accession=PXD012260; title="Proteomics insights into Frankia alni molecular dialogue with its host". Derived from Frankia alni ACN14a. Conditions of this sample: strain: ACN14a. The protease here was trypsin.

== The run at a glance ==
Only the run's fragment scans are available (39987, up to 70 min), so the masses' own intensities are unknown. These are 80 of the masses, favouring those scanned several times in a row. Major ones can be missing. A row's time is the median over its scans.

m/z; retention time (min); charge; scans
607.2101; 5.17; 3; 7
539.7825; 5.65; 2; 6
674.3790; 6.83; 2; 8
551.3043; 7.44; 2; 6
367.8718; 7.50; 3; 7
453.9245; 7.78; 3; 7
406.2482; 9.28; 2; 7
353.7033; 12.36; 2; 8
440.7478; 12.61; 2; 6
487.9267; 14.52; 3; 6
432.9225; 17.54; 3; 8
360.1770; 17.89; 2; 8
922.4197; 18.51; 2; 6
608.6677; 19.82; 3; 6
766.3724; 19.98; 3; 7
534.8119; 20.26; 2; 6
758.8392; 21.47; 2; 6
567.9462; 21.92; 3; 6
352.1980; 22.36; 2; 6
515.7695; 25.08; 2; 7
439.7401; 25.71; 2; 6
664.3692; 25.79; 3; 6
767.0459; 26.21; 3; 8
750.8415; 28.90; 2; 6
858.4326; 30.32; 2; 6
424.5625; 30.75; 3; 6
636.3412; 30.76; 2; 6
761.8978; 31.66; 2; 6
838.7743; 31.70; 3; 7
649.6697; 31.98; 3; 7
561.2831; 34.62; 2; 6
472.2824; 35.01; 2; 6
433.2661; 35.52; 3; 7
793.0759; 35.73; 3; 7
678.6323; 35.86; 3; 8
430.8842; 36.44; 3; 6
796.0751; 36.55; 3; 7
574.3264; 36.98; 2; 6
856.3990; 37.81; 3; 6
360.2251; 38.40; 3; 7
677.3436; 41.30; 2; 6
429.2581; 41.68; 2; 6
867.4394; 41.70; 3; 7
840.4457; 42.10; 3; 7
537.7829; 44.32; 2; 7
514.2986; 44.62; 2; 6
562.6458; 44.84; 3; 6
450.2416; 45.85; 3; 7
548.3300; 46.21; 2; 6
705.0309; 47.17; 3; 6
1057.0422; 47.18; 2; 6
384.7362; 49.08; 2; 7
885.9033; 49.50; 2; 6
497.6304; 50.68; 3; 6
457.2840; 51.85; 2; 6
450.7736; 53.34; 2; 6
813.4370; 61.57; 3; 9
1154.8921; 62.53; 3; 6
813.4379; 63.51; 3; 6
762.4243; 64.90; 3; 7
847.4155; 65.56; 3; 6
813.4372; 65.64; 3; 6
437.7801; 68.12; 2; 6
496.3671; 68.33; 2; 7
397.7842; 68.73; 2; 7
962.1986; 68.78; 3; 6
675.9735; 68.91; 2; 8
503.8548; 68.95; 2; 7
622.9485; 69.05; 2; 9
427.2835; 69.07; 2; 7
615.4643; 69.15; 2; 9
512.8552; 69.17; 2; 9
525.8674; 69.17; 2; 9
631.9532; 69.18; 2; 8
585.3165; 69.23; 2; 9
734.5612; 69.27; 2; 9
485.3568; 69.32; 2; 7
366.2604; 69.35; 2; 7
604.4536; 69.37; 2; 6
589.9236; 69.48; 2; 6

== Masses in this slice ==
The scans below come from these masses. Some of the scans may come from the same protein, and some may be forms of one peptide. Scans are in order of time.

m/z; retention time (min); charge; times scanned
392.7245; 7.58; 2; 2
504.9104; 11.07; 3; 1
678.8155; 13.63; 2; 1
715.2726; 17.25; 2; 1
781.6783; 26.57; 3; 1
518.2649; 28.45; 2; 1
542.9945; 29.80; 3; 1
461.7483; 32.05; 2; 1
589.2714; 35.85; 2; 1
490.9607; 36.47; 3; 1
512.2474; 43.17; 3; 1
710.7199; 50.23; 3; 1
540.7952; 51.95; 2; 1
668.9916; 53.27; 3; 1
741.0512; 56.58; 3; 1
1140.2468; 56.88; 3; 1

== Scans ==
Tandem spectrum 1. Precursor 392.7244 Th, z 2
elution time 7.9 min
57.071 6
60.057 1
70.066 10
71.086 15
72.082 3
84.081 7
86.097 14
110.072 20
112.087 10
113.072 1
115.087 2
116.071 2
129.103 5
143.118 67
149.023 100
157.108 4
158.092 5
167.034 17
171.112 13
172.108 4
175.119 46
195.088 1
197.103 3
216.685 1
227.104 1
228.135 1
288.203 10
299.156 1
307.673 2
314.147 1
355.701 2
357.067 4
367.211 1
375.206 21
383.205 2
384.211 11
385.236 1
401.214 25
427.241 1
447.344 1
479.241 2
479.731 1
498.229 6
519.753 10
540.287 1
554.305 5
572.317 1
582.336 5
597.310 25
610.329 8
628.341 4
Peaks accounted for:
m/z 175.119: y1 +R
m/z 401.214: y3 +PE
m/z 307.673: y5²⁺ +GR
m/z 171.112: b2 +GL
m/z 228.135: b3 +G
m/z 610.329: b6 +RPE
m/z 157.108: y1-H2O
m/z 158.092: y1-NH3
m/z 383.205: y3-H2O
m/z 540.287: y4-NH3
m/z 597.310: y5-NH3
m/z 299.156: y5-NH3²⁺
m/z 355.701: y6-NH3²⁺
m/z 367.211: b4-NH3
m/z 143.118: a2
m/z 582.336: a6
m/z 384.211: parent-NH3²⁺
m/z 227.104: int. PE
m/z 70.066: immonium P
m/z 86.097: immonium L/I
m/z 112.087: immonium R-NH3
Matches:
  GLGRPER: 35%
Source protein: Tetratrico peptide repeat group 5 domain-containing protein (FRAAL5190, Q0RFB6), if the peptide is right

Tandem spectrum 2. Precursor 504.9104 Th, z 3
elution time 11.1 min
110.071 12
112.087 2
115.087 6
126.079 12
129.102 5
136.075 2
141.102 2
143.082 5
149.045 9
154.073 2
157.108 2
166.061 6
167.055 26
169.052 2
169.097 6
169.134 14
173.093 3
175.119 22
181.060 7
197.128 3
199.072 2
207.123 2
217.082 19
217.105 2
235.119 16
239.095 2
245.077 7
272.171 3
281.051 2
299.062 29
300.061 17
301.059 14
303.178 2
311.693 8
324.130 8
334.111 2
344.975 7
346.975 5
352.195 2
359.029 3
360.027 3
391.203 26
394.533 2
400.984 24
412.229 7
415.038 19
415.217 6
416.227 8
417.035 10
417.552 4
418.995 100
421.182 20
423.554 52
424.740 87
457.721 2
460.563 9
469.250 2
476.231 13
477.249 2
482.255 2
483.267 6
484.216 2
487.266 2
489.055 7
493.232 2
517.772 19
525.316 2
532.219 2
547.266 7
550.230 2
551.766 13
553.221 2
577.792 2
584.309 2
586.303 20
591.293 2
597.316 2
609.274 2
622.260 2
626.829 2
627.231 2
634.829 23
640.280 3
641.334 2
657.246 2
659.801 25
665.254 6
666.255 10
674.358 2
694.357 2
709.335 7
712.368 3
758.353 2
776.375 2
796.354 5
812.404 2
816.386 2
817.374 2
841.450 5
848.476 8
Peaks accounted for:
m/z 175.119: y1 +R
m/z 311.693: y4²⁺ +KYR
m/z 848.476: y6 +PE
m/z 424.740: y6²⁺
m/z 482.255: y7²⁺ +D
m/z 517.772: y8²⁺ +A
m/z 586.303: y9²⁺ +H
m/z 391.203: y9³⁺
m/z 634.829: y10²⁺ +P
m/z 423.554: y10³⁺
m/z 245.077: b2 +DE
m/z 550.230: b5 +PHA
m/z 665.254: b6 +D
m/z 157.108: y1-H2O
m/z 303.178: y4-NH3²⁺
m/z 416.227: y6-NH3²⁺
m/z 577.792: y9-NH3²⁺
m/z 532.219: b5-H2O
m/z 217.082: a2
m/z 324.130: int. HAD
m/z 421.182: int. PHAD
m/z 674.358: int. PEKYR
m/z 110.071: immonium H
m/z 112.087: immonium R-NH3
m/z 136.075: immonium Y
Matches:
  DEPHADPEKYRR: 99%
Source protein: Proteasome accessory factor PafA2 (FRAAL2870, Q0RLU0)

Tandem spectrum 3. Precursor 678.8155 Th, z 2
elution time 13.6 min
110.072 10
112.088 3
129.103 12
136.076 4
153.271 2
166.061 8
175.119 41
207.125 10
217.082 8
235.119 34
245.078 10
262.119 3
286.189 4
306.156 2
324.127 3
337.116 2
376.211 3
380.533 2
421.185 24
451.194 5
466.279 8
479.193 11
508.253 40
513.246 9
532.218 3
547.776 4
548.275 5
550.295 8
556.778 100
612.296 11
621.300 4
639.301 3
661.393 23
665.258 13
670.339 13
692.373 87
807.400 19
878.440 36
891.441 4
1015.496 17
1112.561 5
Compared with scan 2, the neutral mass is about 156.09 Da lighter. The peaks in common include scan 2's b2, b6 and y1. Moved by the same mass, divided by the ion's charge: scan 2's y6 to 692.373 (y5 here), y9²⁺ to 508.253 (y8²⁺ here), y10²⁺ to 556.778 (y9²⁺ here).
Peaks accounted for:
m/z 175.119: y1 +R
m/z 466.279: y3 +KY
m/z 692.373: y5 +PE
m/z 807.400: y6 +D
m/z 878.440: y7 +A
m/z 1015.496: y8 +H
m/z 508.253: y8²⁺
m/z 1112.561: y9 +P
m/z 556.778: y9²⁺
m/z 621.300: y10²⁺ +E
m/z 245.078: b2 +DE
m/z 479.193: b4 +PH
m/z 665.258: b6 +AD
m/z 547.776: y9-H2O²⁺
m/z 612.296: y10-H2O²⁺
m/z 532.218: b5-H2O
m/z 324.127: b6-H2O²⁺
m/z 217.082: a2
m/z 451.194: a4
m/z 207.125: int. PH-CO
m/z 235.119: int. PH
m/z 306.156: int. PHA
m/z 421.185: int. PHAD
m/z 110.072: immonium H
m/z 112.088: immonium R-NH3
m/z 136.076: immonium Y
m/z 548.275: y9-H2O²⁺ iso1
Matches:
  DEPHADPEKYR: 99%
Source protein: Proteasome accessory factor PafA2 (FRAAL2870, Q0RLU0)

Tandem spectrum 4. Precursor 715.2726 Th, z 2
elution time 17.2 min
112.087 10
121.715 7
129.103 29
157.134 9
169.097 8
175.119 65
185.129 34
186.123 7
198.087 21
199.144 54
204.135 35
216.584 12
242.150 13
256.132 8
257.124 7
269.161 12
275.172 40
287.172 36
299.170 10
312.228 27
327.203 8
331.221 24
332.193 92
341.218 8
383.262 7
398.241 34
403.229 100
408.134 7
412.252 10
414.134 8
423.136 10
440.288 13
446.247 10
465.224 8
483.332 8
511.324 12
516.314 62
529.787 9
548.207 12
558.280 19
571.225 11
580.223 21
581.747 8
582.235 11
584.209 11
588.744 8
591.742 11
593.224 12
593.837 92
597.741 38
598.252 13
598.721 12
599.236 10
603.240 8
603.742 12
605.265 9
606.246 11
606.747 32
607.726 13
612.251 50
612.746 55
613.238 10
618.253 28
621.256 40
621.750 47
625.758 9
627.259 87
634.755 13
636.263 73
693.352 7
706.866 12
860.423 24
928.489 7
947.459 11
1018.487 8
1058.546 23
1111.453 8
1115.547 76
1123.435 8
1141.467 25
Peaks accounted for: no ion series assigned
Matches: unknown

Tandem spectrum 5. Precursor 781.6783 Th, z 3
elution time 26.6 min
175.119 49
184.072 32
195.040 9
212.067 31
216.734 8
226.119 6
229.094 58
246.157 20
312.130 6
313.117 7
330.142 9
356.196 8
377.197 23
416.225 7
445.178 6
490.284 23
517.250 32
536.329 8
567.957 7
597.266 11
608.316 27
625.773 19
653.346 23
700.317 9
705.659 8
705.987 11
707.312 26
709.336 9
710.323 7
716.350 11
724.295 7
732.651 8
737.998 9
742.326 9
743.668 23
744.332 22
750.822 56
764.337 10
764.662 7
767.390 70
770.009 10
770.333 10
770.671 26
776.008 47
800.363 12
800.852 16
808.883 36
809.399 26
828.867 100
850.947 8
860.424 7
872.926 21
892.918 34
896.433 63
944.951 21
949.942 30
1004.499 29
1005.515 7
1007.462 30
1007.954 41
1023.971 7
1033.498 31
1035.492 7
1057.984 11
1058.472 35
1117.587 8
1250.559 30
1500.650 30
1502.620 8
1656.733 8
Peaks accounted for:
m/z 175.119: y1 +R
m/z 246.157: y2 +A
m/z 377.197: y3 +M
m/z 490.284: y4 +L
m/z 653.346: y5 +Y
m/z 767.390: y6 +N
m/z 896.433: y7 +E
m/z 1033.498: y8 +H
m/z 517.250: y8²⁺
m/z 597.266: y9²⁺ +C[Carbamidomethyl]
m/z 1250.559: y10 +G
m/z 625.773: y10²⁺
m/z 707.312: y11²⁺ +Y
m/z 1500.650: y12 +S
m/z 750.822: y12²⁺
m/z 800.363: y13²⁺ +V
m/z 1656.733: y14 +G
m/z 828.867: y14²⁺
m/z 892.918: y15²⁺ +K
m/z 949.942: y16²⁺ +N
m/z 1007.462: y17²⁺ +D
m/z 1057.984: y18²⁺ +T
m/z 743.668: y19³⁺ +N
m/z 229.094: b2 +NN
m/z 330.142: b3 +T
m/z 744.332: b7
m/z 724.295: b13²⁺
m/z 212.067: b2-NH3
m/z 312.130: b3-H2O
m/z 313.117: b3-NH3
m/z 776.008: parent-NH3³⁺
Matches:
  NNTDNKGVSYGC[Carbamidomethyl]HENYLMAR: 99%
Source protein: Proteasome accessory factor PafA2 (FRAAL2870, Q0RLU0)

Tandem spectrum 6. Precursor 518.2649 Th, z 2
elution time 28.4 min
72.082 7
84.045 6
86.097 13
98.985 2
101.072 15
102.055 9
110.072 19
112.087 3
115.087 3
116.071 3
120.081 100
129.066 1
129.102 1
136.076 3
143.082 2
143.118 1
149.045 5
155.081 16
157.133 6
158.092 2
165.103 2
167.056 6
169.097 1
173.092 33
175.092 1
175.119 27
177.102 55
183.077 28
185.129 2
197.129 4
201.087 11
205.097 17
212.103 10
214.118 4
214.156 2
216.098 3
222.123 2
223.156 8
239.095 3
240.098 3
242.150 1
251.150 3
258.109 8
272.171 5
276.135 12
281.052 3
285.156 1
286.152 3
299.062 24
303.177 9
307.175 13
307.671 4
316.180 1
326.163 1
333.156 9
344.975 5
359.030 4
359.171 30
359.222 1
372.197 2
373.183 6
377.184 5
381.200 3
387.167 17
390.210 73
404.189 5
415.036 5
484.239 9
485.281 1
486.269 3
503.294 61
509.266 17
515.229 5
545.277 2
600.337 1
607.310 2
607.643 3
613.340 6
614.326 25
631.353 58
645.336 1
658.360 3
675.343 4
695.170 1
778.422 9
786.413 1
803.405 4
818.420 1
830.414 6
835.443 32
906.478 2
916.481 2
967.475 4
Peaks accounted for:
m/z 175.119: y1 +R
m/z 303.177: y2 +Q
m/z 390.210: y3 +S
m/z 503.294: y4 +I
m/z 631.353: y5 +Q
m/z 316.180: y5²⁺
m/z 778.422: y6 +F
m/z 835.443: y7 +G
m/z 906.478: y8 +A
m/z 201.087: b2 +EA
m/z 258.109: b3 +G
m/z 158.092: y1-NH3
m/z 286.152: y2-NH3
m/z 372.197: y3-H2O
m/z 373.183: y3-NH3
m/z 485.281: y4-H2O
m/z 486.269: y4-NH3
m/z 613.340: y5-H2O
m/z 614.326: y5-NH3
m/z 307.175: y5-H2O²⁺
m/z 381.200: y6-NH3²⁺
m/z 818.420: y7-NH3
m/z 183.077: b2-H2O
m/z 240.098: b3-H2O
m/z 387.167: b4-H2O
m/z 515.229: b5-H2O
m/z 102.055: a1
m/z 173.092: a2
m/z 129.066: int. AG
m/z 177.102: int. GF-CO
m/z 205.097: int. GF
m/z 214.156: int. QI-CO
m/z 216.098: int. SQ
m/z 242.150: int. QI
m/z 276.135: int. FQ
m/z 333.156: int. GFQ
m/z 84.045: immonium E-H2O
m/z 86.097: immonium L/I
m/z 101.072: immonium Q
m/z 112.087: immonium R-NH3
m/z 120.081: immonium F
Matches:
  EAGFQISQR: 99%
Source protein: Proteasome accessory factor PafA2 (FRAAL2870, Q0RLU0)

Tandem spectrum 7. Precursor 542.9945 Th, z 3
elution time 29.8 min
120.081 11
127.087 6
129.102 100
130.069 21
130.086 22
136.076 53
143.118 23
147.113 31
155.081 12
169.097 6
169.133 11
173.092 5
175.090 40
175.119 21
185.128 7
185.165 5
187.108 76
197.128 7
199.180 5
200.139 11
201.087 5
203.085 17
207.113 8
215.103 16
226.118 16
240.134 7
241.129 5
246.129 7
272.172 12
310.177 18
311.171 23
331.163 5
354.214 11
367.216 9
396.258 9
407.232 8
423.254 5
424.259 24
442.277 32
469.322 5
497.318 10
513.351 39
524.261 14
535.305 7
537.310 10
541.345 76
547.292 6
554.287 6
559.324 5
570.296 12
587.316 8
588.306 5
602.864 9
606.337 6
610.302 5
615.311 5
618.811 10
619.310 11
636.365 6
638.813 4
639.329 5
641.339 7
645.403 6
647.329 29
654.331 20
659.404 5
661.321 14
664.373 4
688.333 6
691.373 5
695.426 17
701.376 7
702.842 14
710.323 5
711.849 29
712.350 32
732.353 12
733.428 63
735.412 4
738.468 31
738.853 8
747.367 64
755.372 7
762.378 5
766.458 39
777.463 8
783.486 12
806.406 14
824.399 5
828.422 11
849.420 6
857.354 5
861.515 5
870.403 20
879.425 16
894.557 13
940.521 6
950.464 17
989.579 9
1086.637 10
Peaks accounted for:
m/z 147.113: y1 +K
m/z 310.177: y2 +Y
m/z 423.254: y3 +L
m/z 537.310: y4 +N
m/z 636.365: y5 +V
m/z 733.428: y6 +P
m/z 367.216: y6²⁺
m/z 861.515: y7 +K
m/z 989.579: y9 +GA
m/z 1086.637: y10 +P
m/z 442.277: b4
m/z 541.345: b5 +V
m/z 695.426: b7 +PG
m/z 766.458: b8 +A
m/z 894.557: b9 +K
m/z 602.864: b12²⁺ +PVN
m/z 659.404: b13²⁺ +L
m/z 129.102: y1-H2O
m/z 130.086: y1-NH3
m/z 535.305: y10-NH3²⁺
m/z 424.259: b4-H2O
m/z 513.351: a5
m/z 738.468: a8
m/z 226.118: int. PGA
m/z 311.171: int. PVN
m/z 354.214: int. PGAK
m/z 396.258: int. AKPV
m/z 587.316: int. PVNLY
m/z 136.076: immonium Y
Matches:
  RALTVPGAKPVNLYK: 99%
Source protein: Proteasome accessory factor PafA2 (FRAAL2870, Q0RLU0)

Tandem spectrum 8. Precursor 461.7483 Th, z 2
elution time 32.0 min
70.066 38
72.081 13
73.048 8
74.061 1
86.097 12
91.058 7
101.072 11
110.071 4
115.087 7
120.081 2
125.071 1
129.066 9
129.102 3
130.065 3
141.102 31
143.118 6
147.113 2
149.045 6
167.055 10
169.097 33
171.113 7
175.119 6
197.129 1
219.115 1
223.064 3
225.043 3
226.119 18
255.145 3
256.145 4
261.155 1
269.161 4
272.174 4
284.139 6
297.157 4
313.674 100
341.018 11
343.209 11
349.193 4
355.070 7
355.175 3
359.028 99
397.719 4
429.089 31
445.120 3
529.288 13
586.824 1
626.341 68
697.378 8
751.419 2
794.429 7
Peaks accounted for:
m/z 175.119: y1 +R
m/z 272.174: y2 +P
m/z 343.209: y3 +A
m/z 529.288: y4 +W
m/z 626.341: y5 +P
m/z 313.674: y5²⁺
m/z 697.378: y6 +A
m/z 349.193: y6²⁺
m/z 794.429: y7 +P
m/z 397.719: y7²⁺
m/z 129.066: b2 +GA
m/z 226.119: b3 +P
m/z 297.157: b4 +A
m/z 255.145: y2-NH3
m/z 101.072: a2
m/z 269.161: a4
m/z 141.102: int. AP-CO
m/z 169.097: int. AP
m/z 256.145: int. PW-CO
m/z 284.139: int. PW
m/z 355.175: int. APW
m/z 70.066: immonium P
Matches:
  GAPAPWAPR: 99%
Source protein: Tetratrico peptide repeat group 5 domain-containing protein (FRAAL5190, Q0RFB6)

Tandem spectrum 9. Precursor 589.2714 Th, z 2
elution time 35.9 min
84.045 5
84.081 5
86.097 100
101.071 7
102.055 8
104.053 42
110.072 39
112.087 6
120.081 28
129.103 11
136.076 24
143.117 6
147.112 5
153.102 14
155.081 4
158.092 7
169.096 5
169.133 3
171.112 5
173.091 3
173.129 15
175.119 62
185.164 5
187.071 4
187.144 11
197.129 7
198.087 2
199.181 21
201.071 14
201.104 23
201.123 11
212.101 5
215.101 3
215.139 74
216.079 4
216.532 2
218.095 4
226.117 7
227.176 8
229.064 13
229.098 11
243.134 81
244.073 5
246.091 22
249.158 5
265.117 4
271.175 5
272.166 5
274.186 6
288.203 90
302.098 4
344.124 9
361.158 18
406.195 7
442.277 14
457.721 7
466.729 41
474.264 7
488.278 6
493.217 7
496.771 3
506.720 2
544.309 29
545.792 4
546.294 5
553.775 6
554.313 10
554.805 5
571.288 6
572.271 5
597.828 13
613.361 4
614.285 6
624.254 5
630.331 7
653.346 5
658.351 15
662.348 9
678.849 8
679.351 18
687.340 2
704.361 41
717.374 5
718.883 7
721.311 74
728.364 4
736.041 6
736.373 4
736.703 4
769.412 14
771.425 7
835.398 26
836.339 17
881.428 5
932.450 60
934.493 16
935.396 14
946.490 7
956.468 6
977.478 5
Peaks accounted for:
m/z 175.119: y1 +R
m/z 493.217: y4 +SC[Carbamidomethyl]A
m/z 624.254: y5 +M
m/z 721.311: y6 +P
m/z 361.158: y6²⁺
m/z 836.339: y7 +D
m/z 935.396: y8 +V
m/z 243.134: b2 +LE
m/z 158.092: y1-NH3
m/z 215.139: a2
m/z 344.124: int. DPM
m/z 84.045: immonium E-H2O
m/z 86.097: immonium L/I
m/z 102.055: immonium E
m/z 104.053: immonium M
m/z 112.087: immonium R-NH3
Matches:
  LEVDPMSC[Carbamidomethyl]AR: 99%
Source protein: Proteasome accessory factor PafA2 (FRAAL2870, Q0RLU0)

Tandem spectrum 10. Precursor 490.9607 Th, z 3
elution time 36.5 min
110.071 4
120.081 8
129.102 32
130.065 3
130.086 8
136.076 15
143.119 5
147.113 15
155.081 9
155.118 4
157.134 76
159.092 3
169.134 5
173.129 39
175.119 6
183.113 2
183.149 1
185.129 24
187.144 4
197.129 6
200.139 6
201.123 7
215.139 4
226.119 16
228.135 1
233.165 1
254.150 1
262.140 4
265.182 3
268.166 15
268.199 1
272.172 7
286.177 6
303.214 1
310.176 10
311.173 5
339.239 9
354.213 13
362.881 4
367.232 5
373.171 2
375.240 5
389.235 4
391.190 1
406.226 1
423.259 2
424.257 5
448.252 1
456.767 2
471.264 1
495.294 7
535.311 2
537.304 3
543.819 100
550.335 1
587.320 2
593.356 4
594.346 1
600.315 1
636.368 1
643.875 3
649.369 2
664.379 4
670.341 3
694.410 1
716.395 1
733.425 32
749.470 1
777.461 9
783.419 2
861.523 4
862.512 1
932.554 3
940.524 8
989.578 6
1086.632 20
Compared with scan 7, this peptide measures about 156.10 Da lighter. The peaks in common include scan 7's y2, y3, y4, y5, y6, y7, y9 and y10. Shifted by that mass: that scan's b4 to 286.177 (b3 here).
Peaks accounted for:
m/z 147.113: y1 +K
m/z 310.176: y2 +Y
m/z 423.259: y3 +L
m/z 537.304: y4 +N
m/z 636.368: y5 +V
m/z 733.425: y6 +P
m/z 861.523: y7 +K
m/z 932.554: y8 +A
m/z 989.578: y9 +G
m/z 495.294: y9²⁺
m/z 1086.632: y10 +P
m/z 543.819: y10²⁺
m/z 593.356: y11²⁺ +V
m/z 643.875: y12²⁺ +T
m/z 185.129: b2 +AL
m/z 286.177: b3 +T
m/z 129.102: y1-H2O
m/z 130.086: y1-NH3
m/z 716.395: y6-NH3
m/z 535.311: y10-NH3²⁺
m/z 268.166: b3-H2O
m/z 367.232: b4-H2O
m/z 157.134: a2
m/z 155.081: int. PG
m/z 169.134: int. VP-CO
m/z 173.129: int. TV-CO
m/z 183.113: int. TV-H2O
m/z 187.144: int. LT-CO
m/z 197.129: int. VP
m/z 200.139: int. AK
m/z 201.123: int. TV
m/z 215.139: int. LT
m/z 226.119: int. PGA
m/z 228.135: int. NL
m/z 254.150: int. VPG
m/z 311.173: int. PVN
m/z 354.213: int. PGAK
m/z 424.257: int. PVNL
m/z 550.335: int. PGAKPV
m/z 587.320: int. PVNLY
m/z 136.076: immonium Y
Matches:
  ALTVPGAKPVNLYK: 99%
Source protein: Proteasome accessory factor PafA2 (FRAAL2870, Q0RLU0)

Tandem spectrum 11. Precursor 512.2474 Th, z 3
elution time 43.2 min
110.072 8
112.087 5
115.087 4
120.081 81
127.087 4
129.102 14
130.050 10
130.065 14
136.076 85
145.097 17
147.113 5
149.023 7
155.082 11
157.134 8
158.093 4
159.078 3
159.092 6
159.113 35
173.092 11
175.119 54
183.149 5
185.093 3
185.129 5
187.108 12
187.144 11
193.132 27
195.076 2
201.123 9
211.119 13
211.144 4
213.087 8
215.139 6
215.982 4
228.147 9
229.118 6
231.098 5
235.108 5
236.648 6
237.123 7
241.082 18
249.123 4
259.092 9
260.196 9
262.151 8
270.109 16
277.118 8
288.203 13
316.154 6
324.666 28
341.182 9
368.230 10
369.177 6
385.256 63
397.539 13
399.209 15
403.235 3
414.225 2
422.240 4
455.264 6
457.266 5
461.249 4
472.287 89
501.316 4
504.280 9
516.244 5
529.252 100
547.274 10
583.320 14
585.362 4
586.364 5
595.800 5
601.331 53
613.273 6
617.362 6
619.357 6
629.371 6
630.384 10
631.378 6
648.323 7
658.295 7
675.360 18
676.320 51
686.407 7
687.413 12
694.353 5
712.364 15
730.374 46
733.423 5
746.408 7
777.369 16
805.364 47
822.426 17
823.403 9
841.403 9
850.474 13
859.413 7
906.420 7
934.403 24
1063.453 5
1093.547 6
Peaks accounted for:
m/z 175.119: y1 +R
m/z 288.203: y2 +L
m/z 385.256: y3 +P
m/z 193.132: y3²⁺
m/z 472.287: y4 +S
m/z 236.648: y4²⁺
m/z 601.331: y5 +E
m/z 730.374: y6 +E
m/z 859.413: y7 +E
m/z 228.147: b2 +AR
m/z 414.225: b3 +W
m/z 529.252: b4 +D
m/z 676.320: b5 +F
m/z 805.364: b6 +E
m/z 934.403: b7 +E
m/z 1063.453: b8 +E
m/z 158.093: y1-NH3
m/z 368.230: y3-NH3
m/z 455.264: y4-NH3
m/z 583.320: y5-H2O
m/z 712.364: y6-H2O
m/z 841.403: y7-H2O
m/z 211.119: b2-NH3
m/z 648.323: a5
m/z 777.369: a6
m/z 183.149: int. PL-CO
m/z 185.093: int. SP
m/z 211.144: int. PL
m/z 231.098: int. EE-CO
m/z 241.082: int. EE-H2O
m/z 249.123: int. FE-CO
m/z 259.092: int. EE
m/z 277.118: int. FE
m/z 112.087: immonium R-NH3
m/z 120.081: immonium F
m/z 159.092: immonium W
Matches:
  ARWDFEEESPLR: 99%
Source protein: Proteasome accessory factor PafA2 (FRAAL2870, Q0RLU0)

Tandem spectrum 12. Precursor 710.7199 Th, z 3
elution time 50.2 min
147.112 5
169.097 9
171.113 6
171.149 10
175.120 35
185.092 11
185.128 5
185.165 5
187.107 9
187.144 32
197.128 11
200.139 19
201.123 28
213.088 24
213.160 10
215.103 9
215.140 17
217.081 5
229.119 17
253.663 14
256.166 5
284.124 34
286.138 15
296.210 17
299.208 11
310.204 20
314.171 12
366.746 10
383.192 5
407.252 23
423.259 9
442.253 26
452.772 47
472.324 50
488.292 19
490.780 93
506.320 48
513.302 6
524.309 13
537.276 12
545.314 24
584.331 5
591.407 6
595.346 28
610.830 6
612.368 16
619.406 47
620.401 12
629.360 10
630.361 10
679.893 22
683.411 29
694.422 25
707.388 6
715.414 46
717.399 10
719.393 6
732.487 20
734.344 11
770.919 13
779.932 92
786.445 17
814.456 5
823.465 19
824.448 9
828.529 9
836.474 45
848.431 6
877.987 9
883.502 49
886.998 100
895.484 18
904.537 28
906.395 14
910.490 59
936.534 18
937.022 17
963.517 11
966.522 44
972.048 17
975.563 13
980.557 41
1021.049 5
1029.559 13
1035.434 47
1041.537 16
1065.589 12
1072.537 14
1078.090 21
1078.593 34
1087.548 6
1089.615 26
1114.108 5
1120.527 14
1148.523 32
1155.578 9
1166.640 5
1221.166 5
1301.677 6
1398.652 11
Peaks accounted for:
m/z 147.112: y1 +K
m/z 423.259: y3 +YL
m/z 524.309: y4 +T
m/z 595.346: y5 +A
m/z 694.422: y6 +V
m/z 823.465: y7 +E
m/z 910.490: y8 +S
m/z 1041.537: y9 +M
m/z 1155.578: y10 +N
m/z 1398.652: y13 +GDA
m/z 407.252: b3 +RLH
m/z 506.320: b4 +V
m/z 253.663: b4²⁺
m/z 619.406: b5 +I
m/z 310.204: b5²⁺
m/z 732.487: b6 +I
m/z 366.746: b6²⁺
m/z 904.537: b8 +GD
m/z 452.772: b8²⁺
m/z 975.563: b9 +A
m/z 488.292: b9²⁺
m/z 1089.615: b10 +N
m/z 545.314: b10²⁺
m/z 610.830: b11²⁺ +M
m/z 591.407: a5
m/z 286.138: int. IGD
Matches:
  RLHVIIGDANMSEVATYLK: 99%
Source protein: Proteasome accessory factor PafA2 (FRAAL2870, Q0RLU0)

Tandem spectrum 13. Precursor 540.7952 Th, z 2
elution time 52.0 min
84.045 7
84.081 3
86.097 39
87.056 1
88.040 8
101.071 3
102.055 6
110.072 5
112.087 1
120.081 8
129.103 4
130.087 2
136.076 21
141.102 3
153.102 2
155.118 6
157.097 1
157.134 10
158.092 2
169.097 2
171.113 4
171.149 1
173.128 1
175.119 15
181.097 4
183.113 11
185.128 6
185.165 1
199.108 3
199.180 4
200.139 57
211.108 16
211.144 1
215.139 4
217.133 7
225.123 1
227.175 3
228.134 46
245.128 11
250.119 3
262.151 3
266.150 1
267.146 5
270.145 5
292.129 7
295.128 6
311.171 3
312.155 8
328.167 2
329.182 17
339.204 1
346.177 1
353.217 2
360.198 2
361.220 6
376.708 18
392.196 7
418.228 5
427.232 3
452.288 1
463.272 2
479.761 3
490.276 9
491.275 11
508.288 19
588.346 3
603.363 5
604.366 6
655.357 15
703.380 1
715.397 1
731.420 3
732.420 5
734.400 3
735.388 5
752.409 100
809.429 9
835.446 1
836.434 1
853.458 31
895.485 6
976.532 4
Peaks accounted for:
m/z 175.119: y1 +R
m/z 262.151: y2 +S
m/z 361.220: y3 +V
m/z 508.288: y4 +F
m/z 655.357: y5 +F
m/z 752.409: y6 +P
m/z 376.708: y6²⁺
m/z 853.458: y7 +T
m/z 427.232: y7²⁺
m/z 228.134: b2 +NL
m/z 329.182: b3 +T
m/z 158.092: y1-NH3
m/z 245.128: y2-NH3
m/z 490.276: y4-H2O
m/z 734.400: y6-H2O
m/z 735.388: y6-NH3
m/z 835.446: y7-H2O
m/z 836.434: y7-NH3
m/z 418.228: y7-H2O²⁺
m/z 211.108: b2-NH3
m/z 311.171: b3-H2O
m/z 312.155: b3-NH3
m/z 87.056: a1
m/z 200.139: a2
m/z 171.113: int. TP-CO
m/z 181.097: int. TP-H2O
m/z 199.108: int. TP
m/z 215.139: int. LT
m/z 328.167: int. TPF-H2O
m/z 346.177: int. TPF
m/z 392.196: int. PFF
m/z 86.097: immonium L/I
m/z 112.087: immonium R-NH3
m/z 120.081: immonium F
Matches:
  NLTPFFVSR: 99%
Source protein: Proteasome accessory factor PafA2 (FRAAL2870, Q0RLU0)

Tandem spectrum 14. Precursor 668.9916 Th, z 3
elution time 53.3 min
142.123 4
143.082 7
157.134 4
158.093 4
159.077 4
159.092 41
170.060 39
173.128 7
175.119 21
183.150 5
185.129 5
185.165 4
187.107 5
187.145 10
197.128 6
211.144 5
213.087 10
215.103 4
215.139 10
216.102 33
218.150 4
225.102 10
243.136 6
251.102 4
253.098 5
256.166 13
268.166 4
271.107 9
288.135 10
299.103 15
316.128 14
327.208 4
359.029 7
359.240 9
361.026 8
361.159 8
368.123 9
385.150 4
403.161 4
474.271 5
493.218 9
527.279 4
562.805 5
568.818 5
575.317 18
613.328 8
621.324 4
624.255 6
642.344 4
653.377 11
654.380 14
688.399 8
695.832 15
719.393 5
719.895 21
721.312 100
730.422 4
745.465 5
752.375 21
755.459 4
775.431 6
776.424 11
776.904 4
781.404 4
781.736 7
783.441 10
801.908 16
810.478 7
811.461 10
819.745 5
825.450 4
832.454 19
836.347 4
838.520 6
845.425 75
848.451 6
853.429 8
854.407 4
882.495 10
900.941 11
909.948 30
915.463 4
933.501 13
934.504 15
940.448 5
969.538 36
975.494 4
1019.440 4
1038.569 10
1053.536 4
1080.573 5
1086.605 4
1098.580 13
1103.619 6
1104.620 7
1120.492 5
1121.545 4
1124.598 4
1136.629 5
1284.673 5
Relative to scan 9, this peptide measures about 827.42 Da heavier. Shared peaks include that scan's y1, y4, y5, y6, y6²⁺ and y7.
Peaks accounted for:
m/z 175.119: y1 +R
m/z 493.218: y4 +SC[Carbamidomethyl]A
m/z 624.255: y5 +M
m/z 721.312: y6 +P
m/z 361.159: y6²⁺
m/z 836.347: y7 +D
m/z 695.832: y12²⁺
m/z 752.375: y13²⁺ +L
m/z 801.908: y14²⁺ +V
m/z 845.425: y15²⁺ +S
m/z 909.948: y16²⁺ +E
m/z 316.128: b2 +WE
m/z 403.161: b3 +S
m/z 158.093: y1-NH3
m/z 900.941: y16-H2O²⁺
m/z 385.150: b3-H2O
m/z 1053.536: b9-NH3
m/z 288.135: a2
m/z 159.092: immonium W
Matches:
  WESVLGRLEVDPMSC[Carbamidomethyl]AR: 99%
Source protein: Proteasome accessory factor PafA2 (FRAAL2870, Q0RLU0)
Looks chimeric with: AALAAETNSAGLTGSITDALR, 3+, precursor 668.35. Ions: b2 143.082, b3 256.166, y3 359.240, b6 527.279, y5 575.317, y6 688.399, y7 775.431, y8 832.454, y9 933.501

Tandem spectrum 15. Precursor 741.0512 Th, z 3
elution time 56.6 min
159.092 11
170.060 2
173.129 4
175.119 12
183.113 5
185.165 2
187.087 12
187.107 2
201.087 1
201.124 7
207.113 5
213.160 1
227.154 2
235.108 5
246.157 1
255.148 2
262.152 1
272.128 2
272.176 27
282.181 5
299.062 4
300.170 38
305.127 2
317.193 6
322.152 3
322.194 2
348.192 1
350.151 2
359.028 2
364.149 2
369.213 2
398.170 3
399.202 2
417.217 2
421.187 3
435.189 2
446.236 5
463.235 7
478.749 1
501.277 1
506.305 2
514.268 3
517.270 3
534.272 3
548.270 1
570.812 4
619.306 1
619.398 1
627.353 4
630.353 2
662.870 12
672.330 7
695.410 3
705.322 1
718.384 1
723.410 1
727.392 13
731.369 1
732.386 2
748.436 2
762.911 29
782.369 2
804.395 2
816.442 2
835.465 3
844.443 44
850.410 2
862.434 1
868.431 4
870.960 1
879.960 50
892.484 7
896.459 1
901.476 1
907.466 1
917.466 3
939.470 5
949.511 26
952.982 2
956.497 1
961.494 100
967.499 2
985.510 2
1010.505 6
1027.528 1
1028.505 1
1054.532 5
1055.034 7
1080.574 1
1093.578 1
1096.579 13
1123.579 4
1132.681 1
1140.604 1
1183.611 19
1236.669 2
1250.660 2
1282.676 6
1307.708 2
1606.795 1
Peaks accounted for:
m/z 175.119: y1 +R
m/z 246.157: y2 +A
m/z 317.193: y3 +A
m/z 446.236: y4 +E
m/z 672.330: y6 +PE
m/z 956.497: y9 +AGR
m/z 478.749: y9²⁺
m/z 1027.528: y10 +A
m/z 514.268: y10²⁺
m/z 1140.604: y11 +L
m/z 570.812: y11²⁺
m/z 627.353: y12²⁺ +L
m/z 662.870: y13²⁺ +A
m/z 727.392: y14²⁺ +E
m/z 762.911: y15²⁺ +A
m/z 844.443: y16²⁺ +Y
m/z 879.960: y17²⁺ +A
m/z 961.494: y18²⁺ +Y
m/z 1054.532: y19²⁺ +W
m/z 300.170: b2 +LW
m/z 463.235: b3 +Y
m/z 534.272: b4 +A
m/z 952.982: b17²⁺
m/z 868.431: y8-NH3
m/z 939.470: y9-NH3
m/z 1010.505: y10-NH3
m/z 1123.579: y11-NH3
m/z 1236.669: y12-NH3
m/z 1307.708: y13-NH3
m/z 718.384: y14-H2O²⁺
m/z 870.960: y17-H2O²⁺
m/z 272.176: a2
m/z 201.087: int. AE
m/z 207.113: int. YA-CO
m/z 235.108: int. YA
m/z 350.151: int. WY
m/z 364.149: int. YAE
m/z 398.170: int. YAY
m/z 421.187: int. WYA
m/z 435.189: int. AYAE
m/z 159.092: immonium W
m/z 1055.034: y19²⁺ iso1
Matches:
  LWYAYAEALLAAGRPEEAAR: 99%
Source protein: Tetratrico peptide repeat group 5 domain-containing protein (FRAAL5190, Q0RFB6)
Looks chimeric with: VTVSFGGSELAIFR, 2+, precursor 741.90. Ions: b2 201.124, y5 619.398, y6 748.436, y7 835.465, y8 892.484, y9 949.511, y10 1096.579, y11 1183.611, y12 1282.676

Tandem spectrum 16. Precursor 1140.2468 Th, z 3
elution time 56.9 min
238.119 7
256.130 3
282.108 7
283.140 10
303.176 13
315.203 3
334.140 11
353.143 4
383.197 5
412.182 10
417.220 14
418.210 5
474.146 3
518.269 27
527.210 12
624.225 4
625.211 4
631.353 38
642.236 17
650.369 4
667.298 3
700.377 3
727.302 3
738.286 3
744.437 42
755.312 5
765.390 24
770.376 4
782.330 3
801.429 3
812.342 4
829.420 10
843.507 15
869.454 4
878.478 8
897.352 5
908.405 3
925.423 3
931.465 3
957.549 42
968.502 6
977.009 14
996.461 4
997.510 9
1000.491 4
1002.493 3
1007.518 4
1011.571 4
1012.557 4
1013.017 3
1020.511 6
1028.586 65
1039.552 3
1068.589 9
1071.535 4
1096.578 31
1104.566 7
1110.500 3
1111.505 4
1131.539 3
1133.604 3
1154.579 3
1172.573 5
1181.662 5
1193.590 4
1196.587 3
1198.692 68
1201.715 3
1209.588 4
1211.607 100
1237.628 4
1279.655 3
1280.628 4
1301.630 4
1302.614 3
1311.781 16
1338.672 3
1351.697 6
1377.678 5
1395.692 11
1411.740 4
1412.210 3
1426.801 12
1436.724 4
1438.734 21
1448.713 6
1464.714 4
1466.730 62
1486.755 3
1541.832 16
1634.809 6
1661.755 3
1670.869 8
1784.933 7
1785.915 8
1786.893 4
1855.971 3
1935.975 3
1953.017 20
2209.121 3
Peaks accounted for:
m/z 303.176: y3 +GAR
m/z 417.220: y4 +N
m/z 518.269: y5 +T
m/z 631.353: y6 +L
m/z 744.437: y7 +I
m/z 843.507: y8 +V
m/z 957.549: y9 +N
m/z 1028.586: y10 +A
m/z 1198.692: y12 +GL
m/z 1311.781: y13 +L
m/z 1426.801: y14 +D
m/z 1541.832: y15 +D
m/z 1670.869: y16 +E
m/z 1953.017: y19 +PAN
m/z 977.009: y19²⁺
m/z 1104.566: y22²⁺ +PSA
m/z 1486.755: y29²⁺
m/z 334.140: b3 +GFE
m/z 700.377: b6 +LPR
m/z 829.420: b7 +E
m/z 997.510: b9 +PA
m/z 1096.578: b10 +V
m/z 1211.607: b11 +D
m/z 1395.692: b13 +PS
m/z 1466.730: b14 +A
m/z 1634.809: b16 +PA
m/z 1181.662: y12-NH3
m/z 1935.975: y19-NH3
m/z 968.502: y19-NH3²⁺
m/z 1193.590: b11-H2O
m/z 1377.678: b13-H2O
m/z 1448.713: b14-H2O
m/z 801.429: a7
m/z 1068.589: a10
m/z 1438.734: a14
m/z 238.119: int. PSA-H2O
m/z 256.130: int. PSA
m/z 283.140: int. PAN
m/z 412.182: int. PANE
m/z 474.146: int. NEDD
m/z 527.210: int. PANED
m/z 642.236: int. PANEDD
Matches:
  GFELPREPAVDPSAPANEDDLGLANVILTNGAR: 99%
Source protein: Proteasome accessory factor PafA2 (FRAAL2870, Q0RLU0)

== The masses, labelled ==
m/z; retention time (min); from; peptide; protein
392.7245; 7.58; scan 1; GLGRPER (only a guess); Tetratrico peptide repeat group 5 domain-containing protein (Q0RFB6), if the peptide is right
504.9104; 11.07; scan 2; DEPHADPEKYRR; Proteasome accessory factor PafA2 (Q0RLU0)
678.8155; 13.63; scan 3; DEPHADPEKYR; Proteasome accessory factor PafA2 (Q0RLU0)
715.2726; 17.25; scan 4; unknown; -
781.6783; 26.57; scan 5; NNTDNKGVSYGC[Carbamidomethyl]HENYLMAR; Proteasome accessory factor PafA2 (Q0RLU0)
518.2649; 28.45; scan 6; EAGFQISQR; Proteasome accessory factor PafA2 (Q0RLU0)
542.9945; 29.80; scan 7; RALTVPGAKPVNLYK; Proteasome accessory factor PafA2 (Q0RLU0)
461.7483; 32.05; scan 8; GAPAPWAPR; Tetratrico peptide repeat group 5 domain-containing protein (Q0RFB6)
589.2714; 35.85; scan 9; LEVDPMSC[Carbamidomethyl]AR; Proteasome accessory factor PafA2 (Q0RLU0)
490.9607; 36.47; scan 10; ALTVPGAKPVNLYK; Proteasome accessory factor PafA2 (Q0RLU0)
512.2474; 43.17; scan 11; ARWDFEEESPLR; Proteasome accessory factor PafA2 (Q0RLU0)
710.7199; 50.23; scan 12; RLHVIIGDANMSEVATYLK; Proteasome accessory factor PafA2 (Q0RLU0)
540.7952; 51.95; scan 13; NLTPFFVSR; Proteasome accessory factor PafA2 (Q0RLU0)
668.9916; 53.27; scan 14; WESVLGRLEVDPMSC[Carbamidomethyl]AR; Proteasome accessory factor PafA2 (Q0RLU0)
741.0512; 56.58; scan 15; LWYAYAEALLAAGRPEEAAR; Tetratrico peptide repeat group 5 domain-containing protein (Q0RFB6)
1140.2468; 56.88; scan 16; GFELPREPAVDPSAPANEDDLGLANVILTNGAR; Proteasome accessory factor PafA2 (Q0RLU0)

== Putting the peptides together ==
- Scans 2, 3, 5, 6, 7, 9, 10, 11, 12, 13, 14 and 16: 12 peptides of Proteasome accessory factor PafA2 (FRAAL2870, Q0RLU0). These scans cover residues 33-44, 48-80, 118-152, 162-170, 187-195, 218-247 and 333-349 of its 491 residues.
- Scans 8 and 15: 2 peptides of Tetratrico peptide repeat group 5 domain-containing protein (FRAAL5190, Q0RFB6). These scans cover residues 168-196 of its 316 residues. Scan 1 may belong here too.